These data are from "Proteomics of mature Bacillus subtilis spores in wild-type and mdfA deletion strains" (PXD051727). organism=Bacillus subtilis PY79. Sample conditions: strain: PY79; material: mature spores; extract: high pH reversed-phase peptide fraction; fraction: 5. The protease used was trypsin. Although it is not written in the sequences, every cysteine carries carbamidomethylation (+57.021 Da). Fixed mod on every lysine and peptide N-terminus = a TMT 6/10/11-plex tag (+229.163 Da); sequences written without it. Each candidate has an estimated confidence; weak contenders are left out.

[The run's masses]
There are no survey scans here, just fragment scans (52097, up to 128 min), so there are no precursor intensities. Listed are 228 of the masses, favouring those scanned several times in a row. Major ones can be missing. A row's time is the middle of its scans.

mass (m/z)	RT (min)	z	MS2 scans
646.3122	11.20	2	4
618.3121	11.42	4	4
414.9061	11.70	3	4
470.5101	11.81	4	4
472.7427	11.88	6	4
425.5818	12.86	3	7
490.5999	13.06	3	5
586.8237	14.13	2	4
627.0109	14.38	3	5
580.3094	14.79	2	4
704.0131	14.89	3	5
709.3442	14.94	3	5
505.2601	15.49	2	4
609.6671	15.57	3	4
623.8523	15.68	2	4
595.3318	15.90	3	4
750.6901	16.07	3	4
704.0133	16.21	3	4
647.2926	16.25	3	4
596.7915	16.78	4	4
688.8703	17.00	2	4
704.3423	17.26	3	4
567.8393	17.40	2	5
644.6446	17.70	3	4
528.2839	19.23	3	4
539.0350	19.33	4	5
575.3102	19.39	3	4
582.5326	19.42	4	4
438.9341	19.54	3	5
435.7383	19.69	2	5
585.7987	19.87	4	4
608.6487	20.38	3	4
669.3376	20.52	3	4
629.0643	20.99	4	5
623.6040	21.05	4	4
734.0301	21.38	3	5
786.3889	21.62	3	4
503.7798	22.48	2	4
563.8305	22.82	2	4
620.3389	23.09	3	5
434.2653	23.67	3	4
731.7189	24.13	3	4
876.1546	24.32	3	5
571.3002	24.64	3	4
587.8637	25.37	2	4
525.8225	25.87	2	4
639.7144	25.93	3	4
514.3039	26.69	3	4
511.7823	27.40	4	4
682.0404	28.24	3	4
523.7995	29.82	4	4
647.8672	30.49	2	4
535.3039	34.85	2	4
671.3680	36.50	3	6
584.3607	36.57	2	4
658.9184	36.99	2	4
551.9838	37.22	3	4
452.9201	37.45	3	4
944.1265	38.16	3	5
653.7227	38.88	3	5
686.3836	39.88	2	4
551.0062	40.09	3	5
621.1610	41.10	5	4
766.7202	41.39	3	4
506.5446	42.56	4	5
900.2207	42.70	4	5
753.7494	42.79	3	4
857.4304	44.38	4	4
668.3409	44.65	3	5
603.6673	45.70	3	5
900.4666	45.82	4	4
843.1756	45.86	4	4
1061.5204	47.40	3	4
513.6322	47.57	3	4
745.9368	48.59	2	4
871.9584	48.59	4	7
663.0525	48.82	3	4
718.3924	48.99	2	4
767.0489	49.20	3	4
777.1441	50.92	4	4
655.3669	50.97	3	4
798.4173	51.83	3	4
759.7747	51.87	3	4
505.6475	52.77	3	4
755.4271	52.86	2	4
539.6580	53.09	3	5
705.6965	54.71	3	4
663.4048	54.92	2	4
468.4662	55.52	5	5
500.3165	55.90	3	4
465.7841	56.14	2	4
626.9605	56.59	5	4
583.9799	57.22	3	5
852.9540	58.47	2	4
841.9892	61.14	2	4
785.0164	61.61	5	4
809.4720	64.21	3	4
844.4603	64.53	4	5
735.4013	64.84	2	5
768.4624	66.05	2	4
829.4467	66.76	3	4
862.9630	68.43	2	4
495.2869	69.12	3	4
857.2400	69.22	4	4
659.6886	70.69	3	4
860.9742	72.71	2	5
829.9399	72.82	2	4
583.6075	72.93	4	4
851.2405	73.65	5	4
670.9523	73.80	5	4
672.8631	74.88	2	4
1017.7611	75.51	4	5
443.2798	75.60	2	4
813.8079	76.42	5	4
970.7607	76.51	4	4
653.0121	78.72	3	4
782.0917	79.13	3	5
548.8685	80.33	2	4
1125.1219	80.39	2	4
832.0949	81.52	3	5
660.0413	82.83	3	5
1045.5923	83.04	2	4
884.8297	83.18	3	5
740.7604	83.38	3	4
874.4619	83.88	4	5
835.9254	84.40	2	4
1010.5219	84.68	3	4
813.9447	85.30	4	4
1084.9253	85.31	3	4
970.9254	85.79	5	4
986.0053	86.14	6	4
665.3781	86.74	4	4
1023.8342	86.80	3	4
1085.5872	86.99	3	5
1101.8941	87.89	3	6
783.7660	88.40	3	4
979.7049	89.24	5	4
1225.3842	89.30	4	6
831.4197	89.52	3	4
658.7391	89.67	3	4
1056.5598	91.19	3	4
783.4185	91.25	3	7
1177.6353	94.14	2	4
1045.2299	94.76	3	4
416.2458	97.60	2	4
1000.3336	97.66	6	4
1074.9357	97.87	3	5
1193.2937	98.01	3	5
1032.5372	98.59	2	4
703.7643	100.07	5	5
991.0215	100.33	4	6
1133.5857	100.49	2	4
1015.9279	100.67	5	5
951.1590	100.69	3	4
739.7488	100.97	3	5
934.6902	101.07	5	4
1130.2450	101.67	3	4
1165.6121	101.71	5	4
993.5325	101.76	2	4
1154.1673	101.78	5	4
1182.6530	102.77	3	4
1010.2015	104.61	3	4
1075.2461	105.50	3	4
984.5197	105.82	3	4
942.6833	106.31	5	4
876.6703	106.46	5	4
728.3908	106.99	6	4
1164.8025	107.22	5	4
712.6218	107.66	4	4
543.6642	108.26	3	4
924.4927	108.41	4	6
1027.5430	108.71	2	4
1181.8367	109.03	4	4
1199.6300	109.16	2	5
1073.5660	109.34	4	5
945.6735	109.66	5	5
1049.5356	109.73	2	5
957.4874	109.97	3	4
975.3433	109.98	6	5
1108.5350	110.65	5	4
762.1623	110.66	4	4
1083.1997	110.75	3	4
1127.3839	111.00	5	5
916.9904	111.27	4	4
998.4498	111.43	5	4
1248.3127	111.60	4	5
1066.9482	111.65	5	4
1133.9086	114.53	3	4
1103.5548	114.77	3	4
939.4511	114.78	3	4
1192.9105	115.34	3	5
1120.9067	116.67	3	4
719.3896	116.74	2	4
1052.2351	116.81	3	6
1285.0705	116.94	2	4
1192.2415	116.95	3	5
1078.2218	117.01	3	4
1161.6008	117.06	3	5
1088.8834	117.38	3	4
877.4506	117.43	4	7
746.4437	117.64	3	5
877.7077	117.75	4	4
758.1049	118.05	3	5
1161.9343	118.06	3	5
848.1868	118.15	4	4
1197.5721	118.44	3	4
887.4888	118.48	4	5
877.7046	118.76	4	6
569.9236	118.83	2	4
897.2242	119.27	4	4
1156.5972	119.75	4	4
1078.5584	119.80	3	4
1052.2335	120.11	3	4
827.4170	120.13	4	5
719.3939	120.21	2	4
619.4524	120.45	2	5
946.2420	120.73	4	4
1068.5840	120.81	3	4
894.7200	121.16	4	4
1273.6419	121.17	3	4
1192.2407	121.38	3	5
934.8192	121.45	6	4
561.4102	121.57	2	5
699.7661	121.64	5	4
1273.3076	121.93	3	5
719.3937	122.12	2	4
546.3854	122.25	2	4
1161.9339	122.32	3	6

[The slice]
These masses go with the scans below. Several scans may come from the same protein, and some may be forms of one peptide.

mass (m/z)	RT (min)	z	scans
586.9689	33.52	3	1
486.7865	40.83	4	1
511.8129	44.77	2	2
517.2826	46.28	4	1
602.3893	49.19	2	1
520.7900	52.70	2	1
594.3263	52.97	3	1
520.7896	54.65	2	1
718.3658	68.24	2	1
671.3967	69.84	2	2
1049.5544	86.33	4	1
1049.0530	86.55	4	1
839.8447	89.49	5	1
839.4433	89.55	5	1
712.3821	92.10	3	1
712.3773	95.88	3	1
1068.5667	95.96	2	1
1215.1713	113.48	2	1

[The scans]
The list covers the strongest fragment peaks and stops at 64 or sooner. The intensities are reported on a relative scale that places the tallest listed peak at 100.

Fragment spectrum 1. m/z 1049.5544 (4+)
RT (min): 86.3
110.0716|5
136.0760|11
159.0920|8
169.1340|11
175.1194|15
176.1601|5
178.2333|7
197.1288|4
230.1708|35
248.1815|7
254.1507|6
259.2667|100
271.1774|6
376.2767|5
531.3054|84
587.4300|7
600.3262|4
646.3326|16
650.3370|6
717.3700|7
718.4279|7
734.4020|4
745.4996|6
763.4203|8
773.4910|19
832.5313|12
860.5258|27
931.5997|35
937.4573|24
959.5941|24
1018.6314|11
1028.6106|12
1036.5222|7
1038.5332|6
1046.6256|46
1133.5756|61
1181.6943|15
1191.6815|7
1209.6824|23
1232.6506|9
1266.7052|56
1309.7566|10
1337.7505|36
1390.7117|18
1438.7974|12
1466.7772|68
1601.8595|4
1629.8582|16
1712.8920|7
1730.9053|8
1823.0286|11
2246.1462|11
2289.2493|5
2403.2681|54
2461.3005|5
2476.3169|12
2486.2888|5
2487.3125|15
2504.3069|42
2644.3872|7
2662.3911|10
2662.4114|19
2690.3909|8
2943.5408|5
Annotation:
175.12 → y1
531.31 → y4
646.33 → y5
717.37 → y6
937.46 → y8
1036.52 → y9
1133.58 → y10
1232.65 → y11
1390.71 → y13
587.43 → b1
773.49 → b3
860.53 → b4
959.59 → b5
1046.63 → b6
1209.68 → b7
1266.71 → b8
1337.75 → b9
1629.86 → b11
1730.91 → b12
763.42 → b15+++
2403.27 → b16
2504.31 → b17
2690.39 → b18
271.18 → y2-NH3
1028.61 → b6-H2O
1191.68 → b7-H2O
1712.89 → b12-H2O
2486.29 → b17-H2O
2943.54 → b21-H2O
745.50 → a3
832.53 → a4
931.60 → a5
1018.63 → a6
1181.69 → a7
1309.76 → a9
1601.86 → a11
2476.32 → a17
2662.41 → a18
169.13 → VP-CO internal
197.13 → VP internal
254.15 → PVG internal
136.08 → immonium Y
159.09 → immonium W
230.17 → cleaved tag
2487.31 → b17-H2O iso1
Best candidate: KGESVSYGAEYTAEKDTWIGTVPVGYADGWLR isolated at M+2
How sure: 0.99
Protein: Alanine racemase 1 (alr1, P10725)

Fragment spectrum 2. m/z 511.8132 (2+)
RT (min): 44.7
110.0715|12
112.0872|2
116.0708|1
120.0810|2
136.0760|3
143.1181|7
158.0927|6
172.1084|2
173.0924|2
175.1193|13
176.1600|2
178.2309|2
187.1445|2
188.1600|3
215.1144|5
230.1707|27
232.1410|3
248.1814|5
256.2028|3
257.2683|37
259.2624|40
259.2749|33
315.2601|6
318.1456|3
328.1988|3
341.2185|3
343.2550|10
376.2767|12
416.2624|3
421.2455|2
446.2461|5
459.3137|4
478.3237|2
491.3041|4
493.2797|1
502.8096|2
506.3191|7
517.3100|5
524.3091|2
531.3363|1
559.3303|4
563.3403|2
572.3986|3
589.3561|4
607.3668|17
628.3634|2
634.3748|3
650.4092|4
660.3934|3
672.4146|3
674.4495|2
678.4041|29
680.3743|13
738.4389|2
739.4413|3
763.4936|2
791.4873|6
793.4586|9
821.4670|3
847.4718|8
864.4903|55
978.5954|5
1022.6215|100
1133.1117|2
Annotation:
175.12 → y1
232.14 → y2
416.26 → y4
517.31 → y5
680.37 → y6
343.26 → b1
506.32 → b2
607.37 → b3
678.40 → b4
791.49 → b5
158.09 → y1-NH3
215.11 → y2-NH3
328.20 → y3-NH3
589.36 → b3-H2O
660.39 → b4-H2O
315.26 → a1
478.32 → a2
650.41 → a4
763.49 → a5
502.81 → prec-H2O++
1022.62 → prec
112.09 → immonium R-NH3
136.08 → immonium Y
230.17 → cleaved tag
Best candidate: LYTAIGR
How sure: 0.99
Protein: HTH-type transcriptional regulator KipR (kipR, P42968)

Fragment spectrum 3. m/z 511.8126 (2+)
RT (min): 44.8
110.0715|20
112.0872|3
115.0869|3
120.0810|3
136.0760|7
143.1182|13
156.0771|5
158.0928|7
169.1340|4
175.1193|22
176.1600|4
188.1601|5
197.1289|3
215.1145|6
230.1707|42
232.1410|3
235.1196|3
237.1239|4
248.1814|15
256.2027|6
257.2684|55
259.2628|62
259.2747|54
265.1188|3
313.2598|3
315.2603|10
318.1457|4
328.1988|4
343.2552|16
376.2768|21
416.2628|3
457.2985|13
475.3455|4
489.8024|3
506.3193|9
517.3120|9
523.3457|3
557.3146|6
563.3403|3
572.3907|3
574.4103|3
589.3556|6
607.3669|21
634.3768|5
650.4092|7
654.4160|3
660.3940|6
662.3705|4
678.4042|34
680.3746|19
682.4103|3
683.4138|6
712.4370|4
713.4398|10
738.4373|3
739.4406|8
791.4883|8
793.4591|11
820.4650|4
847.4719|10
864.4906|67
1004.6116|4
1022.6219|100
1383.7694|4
The same precursor as scan 2 and at about the same time. The peaks in common include that scan's b3, b4, b5, y1, y2, y4, y5 and y6.
Annotation:
175.12 → y1
232.14 → y2
416.26 → y4
517.31 → y5
680.37 → y6
343.26 → b1
506.32 → b2
607.37 → b3
678.40 → b4
791.49 → b5
158.09 → y1-NH3
215.11 → y2-NH3
328.20 → y3-NH3
662.37 → y6-H2O
589.36 → b3-H2O
660.39 → b4-H2O
315.26 → a1
650.41 → a4
1022.62 → prec
112.09 → immonium R-NH3
136.08 → immonium Y
230.17 → cleaved tag
Best candidate: LYTAIGR
How sure: 0.99
Protein: HTH-type transcriptional regulator KipR (kipR, P42968)

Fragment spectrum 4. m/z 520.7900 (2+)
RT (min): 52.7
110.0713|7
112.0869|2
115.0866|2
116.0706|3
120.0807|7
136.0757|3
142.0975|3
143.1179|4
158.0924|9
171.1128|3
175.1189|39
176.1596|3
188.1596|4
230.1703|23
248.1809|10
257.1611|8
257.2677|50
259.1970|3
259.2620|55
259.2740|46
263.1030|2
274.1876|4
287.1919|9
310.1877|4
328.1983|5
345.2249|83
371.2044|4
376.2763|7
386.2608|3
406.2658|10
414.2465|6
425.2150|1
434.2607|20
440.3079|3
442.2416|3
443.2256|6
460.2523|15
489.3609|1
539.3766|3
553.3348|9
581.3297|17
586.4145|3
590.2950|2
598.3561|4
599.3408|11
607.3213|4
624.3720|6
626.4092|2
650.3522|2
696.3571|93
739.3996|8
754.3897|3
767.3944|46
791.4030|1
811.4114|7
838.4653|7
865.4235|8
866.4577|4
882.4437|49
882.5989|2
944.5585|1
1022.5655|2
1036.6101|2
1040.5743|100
Annotation:
175.12 → y1
274.19 → y2
345.22 → y3
460.25 → y4
607.32 → y5
754.39 → y6
287.19 → b1
434.26 → b2
581.33 → b3
696.36 → b4
767.39 → b5
866.46 → b6
158.09 → y1-NH3
257.16 → y2-NH3
328.20 → y3-NH3
442.24 → y4-H2O
443.23 → y4-NH3
590.30 → y5-NH3
259.20 → a1
406.27 → a2
553.33 → a3
739.40 → a5
838.47 → a6
1040.57 → prec
143.12 → AV-CO internal
171.11 → AV internal
263.10 → FN(deam) internal
112.09 → immonium R-NH3
120.08 → immonium F
230.17 → cleaved tag
Best candidate: GFFN(deam)AVR
How sure: 0.99
Protein: Alanine racemase 1 (alr1, P10725)

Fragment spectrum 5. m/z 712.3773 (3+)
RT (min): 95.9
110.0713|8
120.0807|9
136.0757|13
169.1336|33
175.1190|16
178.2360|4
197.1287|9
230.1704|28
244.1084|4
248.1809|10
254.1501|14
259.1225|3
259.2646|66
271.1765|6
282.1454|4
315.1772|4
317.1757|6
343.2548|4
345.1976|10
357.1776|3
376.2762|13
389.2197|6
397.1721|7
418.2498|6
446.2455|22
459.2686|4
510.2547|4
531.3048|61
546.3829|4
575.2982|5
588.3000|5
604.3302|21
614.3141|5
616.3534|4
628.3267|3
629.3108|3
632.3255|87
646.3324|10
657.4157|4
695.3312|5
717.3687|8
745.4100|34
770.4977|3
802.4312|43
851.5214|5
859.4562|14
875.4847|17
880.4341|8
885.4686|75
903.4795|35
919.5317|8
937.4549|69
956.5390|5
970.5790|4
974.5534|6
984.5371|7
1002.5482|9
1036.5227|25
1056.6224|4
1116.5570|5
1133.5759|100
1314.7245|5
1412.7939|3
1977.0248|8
Annotation:
175.12 → y1
531.30 → y4
646.33 → y5
717.37 → y6
880.43 → y7
937.45 → y8
1036.52 → y9
1133.58 → y10
345.20 → b1
446.25 → b2
632.33 → b3
745.41 → b4
802.43 → b5
903.48 → b6
1002.55 → b7
271.18 → y2-NH3
628.33 → y5-H2O
629.31 → y5-NH3
510.25 → y9-NH3++
1116.56 → y10-NH3
614.31 → b3-H2O
885.47 → b6-H2O
984.54 → b7-H2O
418.25 → a2
604.33 → a3
875.48 → a6
974.55 → a7
169.13 → VP-CO internal
197.13 → VP internal
244.11 → GW internal
254.15 → PVG internal
136.08 → immonium Y
230.17 → cleaved tag
Best candidate: DTWIGTVPVGYADGWLR
How sure: 0.99
Protein: Alanine racemase 1 (alr1, P10725)

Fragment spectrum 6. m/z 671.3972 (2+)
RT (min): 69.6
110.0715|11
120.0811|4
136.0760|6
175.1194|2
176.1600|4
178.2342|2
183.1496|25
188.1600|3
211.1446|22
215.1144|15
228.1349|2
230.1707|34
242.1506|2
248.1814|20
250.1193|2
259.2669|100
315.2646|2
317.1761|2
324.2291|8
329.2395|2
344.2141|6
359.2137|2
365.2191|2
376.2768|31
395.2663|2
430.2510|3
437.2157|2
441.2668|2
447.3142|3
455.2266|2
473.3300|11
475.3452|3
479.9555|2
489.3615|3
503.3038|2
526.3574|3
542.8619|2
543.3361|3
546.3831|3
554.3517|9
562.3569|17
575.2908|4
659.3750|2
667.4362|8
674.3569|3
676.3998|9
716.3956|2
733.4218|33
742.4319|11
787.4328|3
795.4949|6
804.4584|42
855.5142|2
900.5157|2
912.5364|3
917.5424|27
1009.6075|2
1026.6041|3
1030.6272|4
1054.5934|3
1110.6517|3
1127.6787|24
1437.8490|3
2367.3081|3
Annotation:
787.43 → y7
900.52 → y8
344.21 → b1
441.27 → b2
554.35 → b3
667.44 → b4
795.49 → b5
526.36 → a3
230.17 → cleaved tag
Best candidate: NPLLQVNISN isolated at M+1
How sure: 0.55
Not ruled out: something unlisted 0.45
Protein: Alanine racemase 1 (alr1, P10725), if the peptide is right

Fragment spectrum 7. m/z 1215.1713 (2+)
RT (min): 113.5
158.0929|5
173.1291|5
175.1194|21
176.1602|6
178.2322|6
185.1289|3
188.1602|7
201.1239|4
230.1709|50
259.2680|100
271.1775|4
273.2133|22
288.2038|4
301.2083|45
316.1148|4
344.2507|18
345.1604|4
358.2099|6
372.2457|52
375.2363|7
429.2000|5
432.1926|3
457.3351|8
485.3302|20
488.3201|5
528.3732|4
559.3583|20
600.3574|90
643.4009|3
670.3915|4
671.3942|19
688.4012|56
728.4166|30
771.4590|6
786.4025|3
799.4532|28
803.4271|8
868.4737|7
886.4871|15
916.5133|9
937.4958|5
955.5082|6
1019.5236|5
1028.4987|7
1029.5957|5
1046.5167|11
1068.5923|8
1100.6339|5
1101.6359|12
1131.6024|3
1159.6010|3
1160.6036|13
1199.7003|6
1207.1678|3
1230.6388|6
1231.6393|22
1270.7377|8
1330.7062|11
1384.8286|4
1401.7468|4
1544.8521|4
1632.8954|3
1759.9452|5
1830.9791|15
Annotation:
175.12 → y1
288.20 → y2
375.24 → y3
488.32 → y4
559.36 → y5
688.40 → y6
803.43 → y7
916.51 → y8
1029.60 → y9
1100.63 → y10
1199.70 → y11
1270.74 → y12
301.21 → b1
372.25 → b2
485.33 → b3
600.36 → b4
671.39 → b5
728.42 → b6
799.45 → b7
886.49 → b8
1046.52 → b9
1159.60 → b10
1230.64 → b11
158.09 → y1-NH3
271.18 → y2-NH3
358.21 → y3-NH3
670.39 → y6-H2O
786.40 → y7-NH3
868.47 → b8-H2O
1028.50 → b9-H2O
273.21 → a1
344.25 → a2
457.34 → a3
643.40 → a5
771.46 → a7
1131.60 → a10
173.13 → IS-CO internal
185.13 → AL internal
201.12 → IS internal
316.11 → DEA internal
345.16 → CLA internal
429.20 → LDEA internal
432.19 → ASCL internal
230.17 → cleaved tag
Best candidate: AALDAGASCLAVAILDEAISLR
How sure: 0.99
Protein: Alanine racemase 1 (alr1, P10725)

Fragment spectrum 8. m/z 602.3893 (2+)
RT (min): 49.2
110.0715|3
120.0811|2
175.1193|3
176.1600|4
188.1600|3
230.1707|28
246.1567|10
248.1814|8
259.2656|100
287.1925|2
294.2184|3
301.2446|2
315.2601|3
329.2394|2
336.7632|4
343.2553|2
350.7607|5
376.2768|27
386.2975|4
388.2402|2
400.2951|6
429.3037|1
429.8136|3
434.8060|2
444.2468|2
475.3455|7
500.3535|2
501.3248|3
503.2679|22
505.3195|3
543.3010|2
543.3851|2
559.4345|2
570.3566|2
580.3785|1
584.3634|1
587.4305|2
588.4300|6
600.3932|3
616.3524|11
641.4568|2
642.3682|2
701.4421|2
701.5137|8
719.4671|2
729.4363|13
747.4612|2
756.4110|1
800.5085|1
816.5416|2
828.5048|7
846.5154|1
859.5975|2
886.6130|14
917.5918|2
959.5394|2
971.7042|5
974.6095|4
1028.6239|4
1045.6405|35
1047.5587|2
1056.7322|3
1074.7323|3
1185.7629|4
Annotation:
376.28 → y1
475.35 → y2
588.43 → y3
701.51 → y4
816.54 → y5
917.59 → y6
287.19 → b1
388.24 → b2
503.27 → b3
616.35 → b4
729.44 → b5
828.50 → b6
701.44 → a5
800.51 → a6
230.17 → cleaved tag
Best candidate: GTDILVK
How sure: 0.99
Protein: Alanine racemase 1 (alr1, P10725)

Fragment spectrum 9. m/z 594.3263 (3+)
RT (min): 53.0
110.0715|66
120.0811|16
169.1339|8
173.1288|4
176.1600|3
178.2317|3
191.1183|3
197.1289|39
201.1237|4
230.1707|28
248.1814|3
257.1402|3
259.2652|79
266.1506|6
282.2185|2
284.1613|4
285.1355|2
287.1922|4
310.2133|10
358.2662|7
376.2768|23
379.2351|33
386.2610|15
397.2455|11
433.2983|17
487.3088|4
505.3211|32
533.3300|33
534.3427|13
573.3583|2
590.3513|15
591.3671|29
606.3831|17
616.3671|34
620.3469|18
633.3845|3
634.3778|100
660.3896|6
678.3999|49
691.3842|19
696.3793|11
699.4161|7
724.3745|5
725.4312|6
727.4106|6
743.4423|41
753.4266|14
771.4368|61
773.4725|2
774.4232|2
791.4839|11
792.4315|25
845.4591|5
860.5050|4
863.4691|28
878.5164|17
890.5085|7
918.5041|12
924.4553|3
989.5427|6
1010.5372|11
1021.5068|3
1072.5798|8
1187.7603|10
Annotation:
376.28 → y1
505.32 → y2
620.35 → y3
691.38 → y4
792.43 → y5
863.47 → y6
1010.54 → y7
287.19 → b1
386.26 → b2
533.33 → b3
634.38 → b4
771.44 → b5
918.50 → b6
989.54 → b7
487.31 → y2-H2O
774.42 → y5-H2O
845.46 → y6-H2O
616.37 → b4-H2O
753.43 → b5-H2O
1072.58 → b8-H2O
358.27 → a2
606.38 → a4
743.44 → a5
890.51 → a6
257.14 → HF-CO internal
285.14 → HF internal
110.07 → immonium H
120.08 → immonium F
230.17 → cleaved tag
Best candidate: GVFTHFATADEK
How sure: 0.99
Protein: Alanine racemase 1 (alr1, P10725)

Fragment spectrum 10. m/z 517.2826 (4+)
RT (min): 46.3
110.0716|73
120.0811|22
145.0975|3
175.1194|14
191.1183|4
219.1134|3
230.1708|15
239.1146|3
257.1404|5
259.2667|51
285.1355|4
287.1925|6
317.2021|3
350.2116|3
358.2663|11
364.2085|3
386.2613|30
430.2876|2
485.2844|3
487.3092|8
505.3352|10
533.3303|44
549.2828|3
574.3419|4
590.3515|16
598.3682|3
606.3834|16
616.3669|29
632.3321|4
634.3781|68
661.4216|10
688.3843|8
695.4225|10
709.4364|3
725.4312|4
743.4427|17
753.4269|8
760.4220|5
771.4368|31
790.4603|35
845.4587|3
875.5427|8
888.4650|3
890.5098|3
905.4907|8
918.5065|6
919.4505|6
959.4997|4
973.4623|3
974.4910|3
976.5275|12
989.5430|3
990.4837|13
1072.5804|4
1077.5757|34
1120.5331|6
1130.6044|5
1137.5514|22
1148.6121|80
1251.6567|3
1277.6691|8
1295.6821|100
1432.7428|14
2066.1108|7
Compared with scan 9, the neutral mass is about 285.14 Da heavier. Shared peaks include scan 9's b1, b2, b3, b4, b5, b6 and b7. Shifted by that mass: that scan's y1 to 661.42 (y3 here), y2 to 790.46 (y4 here), y3 to 905.49 (y5 here), y4 to 976.53 (y6 here), y5 to 1077.58 (y7 here).
Annotation:
175.12 → y1
661.42 → y3
790.46 → y4
905.49 → y5
976.53 → y6
1077.58 → y7
1148.61 → y8
1295.68 → y9
1432.74 → y10
287.19 → b1
386.26 → b2
533.33 → b3
634.38 → b4
771.44 → b5
918.51 → b6
989.54 → b7
888.47 → y5-NH3
959.50 → y6-NH3
1130.60 → y8-H2O
1277.67 → y9-H2O
616.37 → b4-H2O
753.43 → b5-H2O
1072.58 → b8-H2O
358.27 → a2
505.34 → a3
606.38 → a4
743.44 → a5
890.51 → a6
2066.11 → prec
191.12 → FA-CO internal
219.11 → FA internal
239.11 → TH internal
257.14 → HF-CO internal
285.14 → HF internal
487.31 → EK internal
110.07 → immonium H
120.08 → immonium F
230.17 → cleaved tag
Best candidate: GVFTHFATADEKER
How sure: 0.99
Protein: Alanine racemase 1 (alr1, P10725)

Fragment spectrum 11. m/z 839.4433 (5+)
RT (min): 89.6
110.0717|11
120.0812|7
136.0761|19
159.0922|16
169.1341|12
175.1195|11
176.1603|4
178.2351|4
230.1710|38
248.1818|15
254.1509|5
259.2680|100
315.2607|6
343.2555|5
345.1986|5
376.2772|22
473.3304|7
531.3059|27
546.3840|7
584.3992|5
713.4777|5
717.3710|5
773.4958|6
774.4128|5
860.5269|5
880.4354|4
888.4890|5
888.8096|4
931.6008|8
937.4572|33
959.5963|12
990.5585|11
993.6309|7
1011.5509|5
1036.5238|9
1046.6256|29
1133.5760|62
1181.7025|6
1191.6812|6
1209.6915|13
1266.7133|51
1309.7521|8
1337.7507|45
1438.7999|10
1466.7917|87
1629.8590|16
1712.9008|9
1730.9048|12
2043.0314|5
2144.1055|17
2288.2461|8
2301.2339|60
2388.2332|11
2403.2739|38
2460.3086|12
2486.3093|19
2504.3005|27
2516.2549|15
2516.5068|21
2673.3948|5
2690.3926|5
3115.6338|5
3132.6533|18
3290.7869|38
Compared with scan 5, the neutral mass is about 2058.07 Da heavier. Shared peaks include scan 5's y1, y4, y6, y7, y8, y9 and y10. Shifted by that mass: that scan's b1 to 2403.27 (b16 here), b2 to 2504.30 (b17 here), b3 to 2690.39 (b18 here).
Annotation:
175.12 → y1
531.31 → y4
717.37 → y6
880.44 → y7
937.46 → y8
1036.52 → y9
1133.58 → y10
773.50 → b3
860.53 → b4
959.60 → b5
1046.63 → b6
1209.69 → b7
1266.71 → b8
1337.75 → b9
1466.79 → b10
1629.86 → b11
1730.90 → b12
2288.25 → b15
2403.27 → b16
2504.30 → b17
2690.39 → b18
1191.68 → b7-H2O
1712.90 → b12-H2O
2486.31 → b17-H2O
2673.39 → b18-NH3
931.60 → a5
1181.70 → a7
1309.75 → a9
1438.80 → a10
254.15 → PVG internal
136.08 → immonium Y
159.09 → immonium W
230.17 → cleaved tag
Best candidate: KGESVSYGAEYTAEKDTWIGTVPVGYADGWLR
How sure: 0.99
Protein: Alanine racemase 1 (alr1, P10725)

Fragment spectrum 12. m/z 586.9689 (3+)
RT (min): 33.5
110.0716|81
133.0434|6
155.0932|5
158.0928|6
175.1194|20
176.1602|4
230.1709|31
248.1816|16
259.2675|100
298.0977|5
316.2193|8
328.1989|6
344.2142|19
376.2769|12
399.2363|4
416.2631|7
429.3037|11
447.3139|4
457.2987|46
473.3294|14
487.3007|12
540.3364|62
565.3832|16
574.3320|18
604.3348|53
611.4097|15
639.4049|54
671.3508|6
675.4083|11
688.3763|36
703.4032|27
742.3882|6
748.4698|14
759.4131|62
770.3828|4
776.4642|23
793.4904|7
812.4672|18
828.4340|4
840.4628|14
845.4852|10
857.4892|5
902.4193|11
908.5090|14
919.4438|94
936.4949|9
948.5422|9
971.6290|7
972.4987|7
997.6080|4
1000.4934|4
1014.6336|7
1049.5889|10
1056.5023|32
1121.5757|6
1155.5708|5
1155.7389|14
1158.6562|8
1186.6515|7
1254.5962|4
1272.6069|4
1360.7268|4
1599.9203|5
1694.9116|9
Annotation:
175.12 → y1
416.26 → y4
487.30 → y5
574.33 → y6
688.38 → y7
759.41 → y8
919.44 → y9
1056.50 → y10
1155.57 → y11
344.21 → b1
457.30 → b2
604.33 → b3
703.40 → b4
840.46 → b5
1000.49 → b6
1272.61 → b9
158.09 → y1-NH3
328.20 → y3-NH3
399.24 → y4-NH3
671.35 → y7-NH3
742.39 → y8-NH3
902.42 → y9-NH3
540.34 → b3-CH4SO
639.40 → b4-CH4SO
776.46 → b5-CH4SO
936.49 → b6-CH4SO
1121.58 → b8-CH4SO
1254.60 → b9-H2O
316.22 → a1
429.30 → a2
675.41 → a4
812.47 → a5
972.50 → a6
298.10 → HC internal
110.07 → immonium H
133.04 → immonium C(cam)
230.17 → cleaved tag
Best candidate: NLM(ox)VHCANSAAGLR
How sure: 0.99
Protein: Alanine racemase 1 (alr1, P10725)

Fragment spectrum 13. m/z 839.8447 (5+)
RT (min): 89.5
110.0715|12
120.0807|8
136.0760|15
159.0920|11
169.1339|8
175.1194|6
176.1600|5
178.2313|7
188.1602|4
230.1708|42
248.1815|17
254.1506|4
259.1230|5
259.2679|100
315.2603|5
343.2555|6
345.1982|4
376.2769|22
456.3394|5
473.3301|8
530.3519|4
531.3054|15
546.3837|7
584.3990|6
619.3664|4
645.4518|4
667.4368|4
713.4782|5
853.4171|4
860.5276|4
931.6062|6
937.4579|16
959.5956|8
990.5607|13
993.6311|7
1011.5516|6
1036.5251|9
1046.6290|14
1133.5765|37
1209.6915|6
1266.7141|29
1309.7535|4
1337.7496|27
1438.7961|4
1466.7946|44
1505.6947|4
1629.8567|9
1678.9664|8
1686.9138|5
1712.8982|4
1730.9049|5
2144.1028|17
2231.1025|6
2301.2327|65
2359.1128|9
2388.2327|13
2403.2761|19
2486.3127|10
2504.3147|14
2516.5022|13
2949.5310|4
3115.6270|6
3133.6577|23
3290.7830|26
Annotation:
175.12 → y1
531.31 → y4
937.46 → y8
1036.53 → y9
1133.58 → y10
860.53 → b4
959.60 → b5
1046.63 → b6
1209.69 → b7
1266.71 → b8
1337.75 → b9
1466.79 → b10
1629.86 → b11
1730.90 → b12
2403.28 → b16
2504.31 → b17
1712.90 → b12-H2O
2486.31 → b17-H2O
931.61 → a5
1309.75 → a9
1438.80 → a10
254.15 → PVG internal
136.08 → immonium Y
159.09 → immonium W
230.17 → cleaved tag
Best candidate: KGESVSYGAEYTAEKDTWIGTVPVGYADGWLR isolated at M+2
How sure: 0.99
Protein: Alanine racemase 1 (alr1, P10725)

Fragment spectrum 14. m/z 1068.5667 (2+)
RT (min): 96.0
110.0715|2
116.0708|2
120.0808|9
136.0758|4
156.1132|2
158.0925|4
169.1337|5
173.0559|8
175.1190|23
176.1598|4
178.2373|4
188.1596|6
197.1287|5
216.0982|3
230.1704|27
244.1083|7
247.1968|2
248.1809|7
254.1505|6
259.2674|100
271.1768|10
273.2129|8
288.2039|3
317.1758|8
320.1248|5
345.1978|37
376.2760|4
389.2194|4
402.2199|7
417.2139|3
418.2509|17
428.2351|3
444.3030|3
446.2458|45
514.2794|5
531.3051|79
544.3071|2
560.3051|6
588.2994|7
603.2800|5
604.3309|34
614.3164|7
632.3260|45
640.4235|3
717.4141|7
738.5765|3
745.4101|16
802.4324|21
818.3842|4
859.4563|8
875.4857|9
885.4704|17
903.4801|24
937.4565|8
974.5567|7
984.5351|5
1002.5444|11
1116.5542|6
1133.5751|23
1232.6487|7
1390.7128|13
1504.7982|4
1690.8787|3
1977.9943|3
Annotation:
175.12 → y1
288.20 → y2
531.31 → y4
937.46 → y8
1133.58 → y10
1232.65 → y11
1390.71 → y13
345.20 → b1
446.25 → b2
632.33 → b3
745.41 → b4
802.43 → b5
903.48 → b6
1002.54 → b7
158.09 → y1-NH3
271.18 → y2-NH3
514.28 → y4-NH3
1116.55 → y10-NH3
428.24 → b2-H2O
614.32 → b3-H2O
885.47 → b6-H2O
984.54 → b7-H2O
418.25 → a2
604.33 → a3
717.41 → a4
875.49 → a6
974.56 → a7
169.13 → VP-CO internal
173.06 → DG internal
197.13 → VP internal
244.11 → GW internal
254.15 → PVG internal
417.21 → PVGY internal
603.28 → PVGYAD internal
136.08 → immonium Y
230.17 → cleaved tag
Best candidate: DTWIGTVPVGYADGWLR isolated at M+1
How sure: 0.99
Protein: Alanine racemase 1 (alr1, P10725)

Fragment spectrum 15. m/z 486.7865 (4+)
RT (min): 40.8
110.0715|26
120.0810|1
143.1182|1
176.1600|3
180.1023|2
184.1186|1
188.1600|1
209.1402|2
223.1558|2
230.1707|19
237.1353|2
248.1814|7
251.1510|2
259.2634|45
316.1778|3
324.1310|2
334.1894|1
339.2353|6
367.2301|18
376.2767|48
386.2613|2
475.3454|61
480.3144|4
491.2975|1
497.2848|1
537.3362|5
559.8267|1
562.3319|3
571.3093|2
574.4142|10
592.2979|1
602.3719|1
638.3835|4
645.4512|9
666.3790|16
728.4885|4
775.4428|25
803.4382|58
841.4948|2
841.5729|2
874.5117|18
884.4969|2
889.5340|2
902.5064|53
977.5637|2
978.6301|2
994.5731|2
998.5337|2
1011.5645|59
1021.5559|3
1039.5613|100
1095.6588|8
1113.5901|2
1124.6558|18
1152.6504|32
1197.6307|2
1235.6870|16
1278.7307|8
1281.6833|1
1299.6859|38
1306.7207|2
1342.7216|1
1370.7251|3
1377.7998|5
Annotation:
376.28 → y1
475.35 → y2
574.41 → y3
645.45 → y4
367.23 → b1
184.12 → b1++
480.31 → b2
537.34 → b3
666.38 → b4
803.44 → b5
902.51 → b6
1039.56 → b7
1152.65 → b8
1299.69 → b9
1370.73 → b10
728.49 → y5-CH4SO
841.57 → y6-CH4SO
978.63 → y7-CH4SO
884.50 → b6-H2O
1021.56 → b7-H2O
1235.69 → b9-CH4SO
1281.68 → b9-H2O
1306.72 → b10-CH4SO
339.24 → a1
638.38 → a4
775.44 → a5
874.51 → a6
1011.56 → a7
1124.66 → a8
1342.72 → a10
209.14 → HV-CO internal
223.16 → HL-CO internal
237.14 → HV internal
251.15 → HL internal
324.13 → GEH internal
110.07 → immonium H
230.17 → cleaved tag
Best candidate: HIGEHVHLM(ox)AVVK
How sure: 0.99
Protein: Alanine racemase 1 (alr1, P10725)

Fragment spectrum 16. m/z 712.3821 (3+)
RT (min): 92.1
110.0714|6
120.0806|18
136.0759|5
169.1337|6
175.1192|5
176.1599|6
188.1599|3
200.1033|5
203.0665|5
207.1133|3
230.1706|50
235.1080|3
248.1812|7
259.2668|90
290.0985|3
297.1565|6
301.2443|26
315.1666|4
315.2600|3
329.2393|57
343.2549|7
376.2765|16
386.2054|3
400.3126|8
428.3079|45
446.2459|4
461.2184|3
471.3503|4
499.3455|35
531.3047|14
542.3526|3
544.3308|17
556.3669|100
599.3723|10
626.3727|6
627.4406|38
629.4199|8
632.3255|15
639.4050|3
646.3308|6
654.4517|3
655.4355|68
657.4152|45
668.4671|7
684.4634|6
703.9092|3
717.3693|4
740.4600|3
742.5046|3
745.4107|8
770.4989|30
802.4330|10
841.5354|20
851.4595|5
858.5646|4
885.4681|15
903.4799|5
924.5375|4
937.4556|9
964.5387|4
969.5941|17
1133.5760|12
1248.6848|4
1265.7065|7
The same precursor as scan 5, but 4 min earlier. Recurring here: scan 5's b5, b6, y1, y4, y5, y6, y8 and y10.
Annotation:
175.12 → y1
531.30 → y4
646.33 → y5
717.37 → y6
937.46 → y8
1133.58 → y10
446.25 → b2
632.33 → b3
745.41 → b4
802.43 → b5
903.48 → b6
885.47 → b6-H2O
136.08 → immonium Y
230.17 → cleaved tag
Best candidate: DTWIGTVPVGYADGWLR
How sure: 0.90
Protein: Alanine racemase 1 (alr1, P10725)

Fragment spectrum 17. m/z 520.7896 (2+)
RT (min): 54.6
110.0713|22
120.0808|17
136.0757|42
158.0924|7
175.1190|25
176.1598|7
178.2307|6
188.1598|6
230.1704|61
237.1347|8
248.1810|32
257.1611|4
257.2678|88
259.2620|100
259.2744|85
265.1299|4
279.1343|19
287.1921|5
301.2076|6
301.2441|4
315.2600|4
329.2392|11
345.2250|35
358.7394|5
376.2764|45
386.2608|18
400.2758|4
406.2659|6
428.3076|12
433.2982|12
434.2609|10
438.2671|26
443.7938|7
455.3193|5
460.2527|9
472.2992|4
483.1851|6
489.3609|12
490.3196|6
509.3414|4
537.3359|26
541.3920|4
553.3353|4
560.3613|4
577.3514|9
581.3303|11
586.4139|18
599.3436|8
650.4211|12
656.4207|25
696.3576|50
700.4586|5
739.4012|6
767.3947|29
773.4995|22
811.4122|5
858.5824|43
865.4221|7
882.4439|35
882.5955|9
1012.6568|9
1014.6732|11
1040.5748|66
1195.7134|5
Same precursor as scan 4, but 2 min later. Recurring here: that scan's b1, b2, b3, b4, b5, y1, y3 and y4.
Annotation:
175.12 → y1
345.23 → y3
460.25 → y4
287.19 → b1
434.26 → b2
581.33 → b3
696.36 → b4
767.39 → b5
158.09 → y1-NH3
257.16 → y2-NH3
406.27 → a2
553.34 → a3
739.40 → a5
1040.57 → prec
120.08 → immonium F
230.17 → cleaved tag
Best candidate: GFFN(deam)AVR
How sure: 0.99
Protein: Alanine racemase 1 (alr1, P10725)

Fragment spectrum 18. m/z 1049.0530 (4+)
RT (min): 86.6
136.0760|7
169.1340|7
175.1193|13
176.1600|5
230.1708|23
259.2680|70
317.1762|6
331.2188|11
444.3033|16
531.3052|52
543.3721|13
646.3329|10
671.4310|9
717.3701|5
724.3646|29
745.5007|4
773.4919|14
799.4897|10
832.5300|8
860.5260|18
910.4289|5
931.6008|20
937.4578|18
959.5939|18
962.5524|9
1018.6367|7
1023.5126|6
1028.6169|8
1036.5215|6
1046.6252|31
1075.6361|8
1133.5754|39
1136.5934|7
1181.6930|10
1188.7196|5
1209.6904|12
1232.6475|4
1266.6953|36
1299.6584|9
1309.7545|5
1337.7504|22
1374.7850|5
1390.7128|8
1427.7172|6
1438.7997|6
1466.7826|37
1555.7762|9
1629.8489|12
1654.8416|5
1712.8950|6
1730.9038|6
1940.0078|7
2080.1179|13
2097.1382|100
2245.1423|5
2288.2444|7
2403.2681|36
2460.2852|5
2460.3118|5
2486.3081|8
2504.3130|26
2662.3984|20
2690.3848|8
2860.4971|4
Same neutral mass as scan 11, at another charge, but 3 min earlier. The peaks in common include that scan's b17, b18, y1, y4, y6, y8, y9 and y10.
Annotation:
175.12 → y1
531.31 → y4
646.33 → y5
717.37 → y6
937.46 → y8
1036.52 → y9
1133.58 → y10
1232.65 → y11
1390.71 → y13
773.49 → b3
860.53 → b4
959.59 → b5
1046.63 → b6
1209.69 → b7
1337.75 → b9
1466.78 → b10
1629.85 → b11
1730.90 → b12
2288.24 → b15
2403.27 → b16
2504.31 → b17
2690.38 → b18
2860.50 → b20
1028.62 → b6-H2O
1712.90 → b12-H2O
2486.31 → b17-H2O
745.50 → a3
832.53 → a4
931.60 → a5
1018.64 → a6
1181.69 → a7
1309.75 → a9
1438.80 → a10
2662.40 → a18
136.08 → immonium Y
230.17 → cleaved tag
Best candidate: KGESVSYGAEYTAEKDTWIGTVPVGYADGWLR
How sure: 0.99
Protein: Alanine racemase 1 (alr1, P10725)
Another precursor seems to contribute: TLVQQYLLADSGELYR [z=2] - b2 444.30, b3 543.37, b4 671.43, y6 724.36, b5 799.49, y8 910.43, b6 962.55, y9 1023.51, b7 1075.64, y10 1136.59, b8 1188.72, y11 1299.66, b10 1374.79, y12 1427.72, y13 1555.78, y14 1654.84

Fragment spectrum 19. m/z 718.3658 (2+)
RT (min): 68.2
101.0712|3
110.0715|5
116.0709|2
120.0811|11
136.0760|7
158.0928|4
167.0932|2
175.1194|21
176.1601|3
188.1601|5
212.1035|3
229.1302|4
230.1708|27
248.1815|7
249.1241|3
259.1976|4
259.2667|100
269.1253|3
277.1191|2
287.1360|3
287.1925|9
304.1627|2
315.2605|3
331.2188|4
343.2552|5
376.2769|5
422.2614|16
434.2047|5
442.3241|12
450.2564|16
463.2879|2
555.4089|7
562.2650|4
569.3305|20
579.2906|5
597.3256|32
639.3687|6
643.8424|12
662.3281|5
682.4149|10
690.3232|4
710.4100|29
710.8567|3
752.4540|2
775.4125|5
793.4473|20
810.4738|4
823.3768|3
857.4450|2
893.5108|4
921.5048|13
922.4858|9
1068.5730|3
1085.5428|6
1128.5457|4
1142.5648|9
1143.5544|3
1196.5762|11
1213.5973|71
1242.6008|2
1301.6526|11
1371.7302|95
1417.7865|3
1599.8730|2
Annotation:
175.12 → y1
304.16 → y2
579.29 → y4
287.19 → b1
450.26 → b2
597.33 → b3
710.41 → b4
857.45 → b5
158.09 → y1-NH3
287.14 → y2-NH3
434.20 → y3-NH3
562.27 → y4-NH3
662.33 → y5-CH4SO
775.41 → y6-CH4SO
922.49 → y7-CH4SO
1085.54 → y8-CH4SO
793.45 → b5-CH4SO
921.50 → b6-CH4SO
1068.57 → b7-CH4SO
259.20 → a1
422.26 → a2
569.33 → a3
682.41 → a4
101.07 → immonium Q
120.08 → immonium F
136.08 → immonium Y
230.17 → cleaved tag
Best candidate: GYFLM(ox)QFER
How sure: 0.99
Protein: Alanine racemase 1 (alr1, P10725)

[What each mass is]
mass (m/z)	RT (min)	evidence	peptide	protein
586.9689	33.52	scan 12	NLM(ox)VHCANSAAGLR	alr1
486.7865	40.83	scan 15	HIGEHVHLM(ox)AVVK	alr1
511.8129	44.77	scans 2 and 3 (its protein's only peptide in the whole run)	LYTAIGR	kipR (rests on one peptide)
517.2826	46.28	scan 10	GVFTHFATADEKER	alr1
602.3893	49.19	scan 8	GTDILVK	alr1
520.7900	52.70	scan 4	GFFN(deam)AVR	alr1
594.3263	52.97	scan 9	GVFTHFATADEK	alr1
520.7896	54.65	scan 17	GFFN(deam)AVR	alr1
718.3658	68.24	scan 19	GYFLM(ox)QFER	alr1
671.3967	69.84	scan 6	NPLLQVNISN isolated at M+1 (uncertain)	alr1, if the peptide is right
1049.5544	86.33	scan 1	KGESVSYGAEYTAEKDTWIGTVPVGYADGWLR isolated at M+2	alr1
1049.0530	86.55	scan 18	KGESVSYGAEYTAEKDTWIGTVPVGYADGWLR	alr1
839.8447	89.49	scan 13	KGESVSYGAEYTAEKDTWIGTVPVGYADGWLR isolated at M+2	alr1
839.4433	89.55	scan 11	KGESVSYGAEYTAEKDTWIGTVPVGYADGWLR	alr1
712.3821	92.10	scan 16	DTWIGTVPVGYADGWLR	alr1
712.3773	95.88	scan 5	DTWIGTVPVGYADGWLR	alr1
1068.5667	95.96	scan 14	DTWIGTVPVGYADGWLR isolated at M+1	alr1
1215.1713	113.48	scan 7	AALDAGASCLAVAILDEAISLR	alr1

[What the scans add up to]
- Scans 1, 4, 5, 7, 8, 9, 10, 11, 12, 13, 14, 15, 16, 17, 18 and 19: 10 peptides of Alanine racemase 1 (alr1, P10725). These scans cover residues 29-41, 55-76, 163-185, 197-210, 214-220, 260-291 and 295-301 of its 389 residues. Scan 6 may belong here too.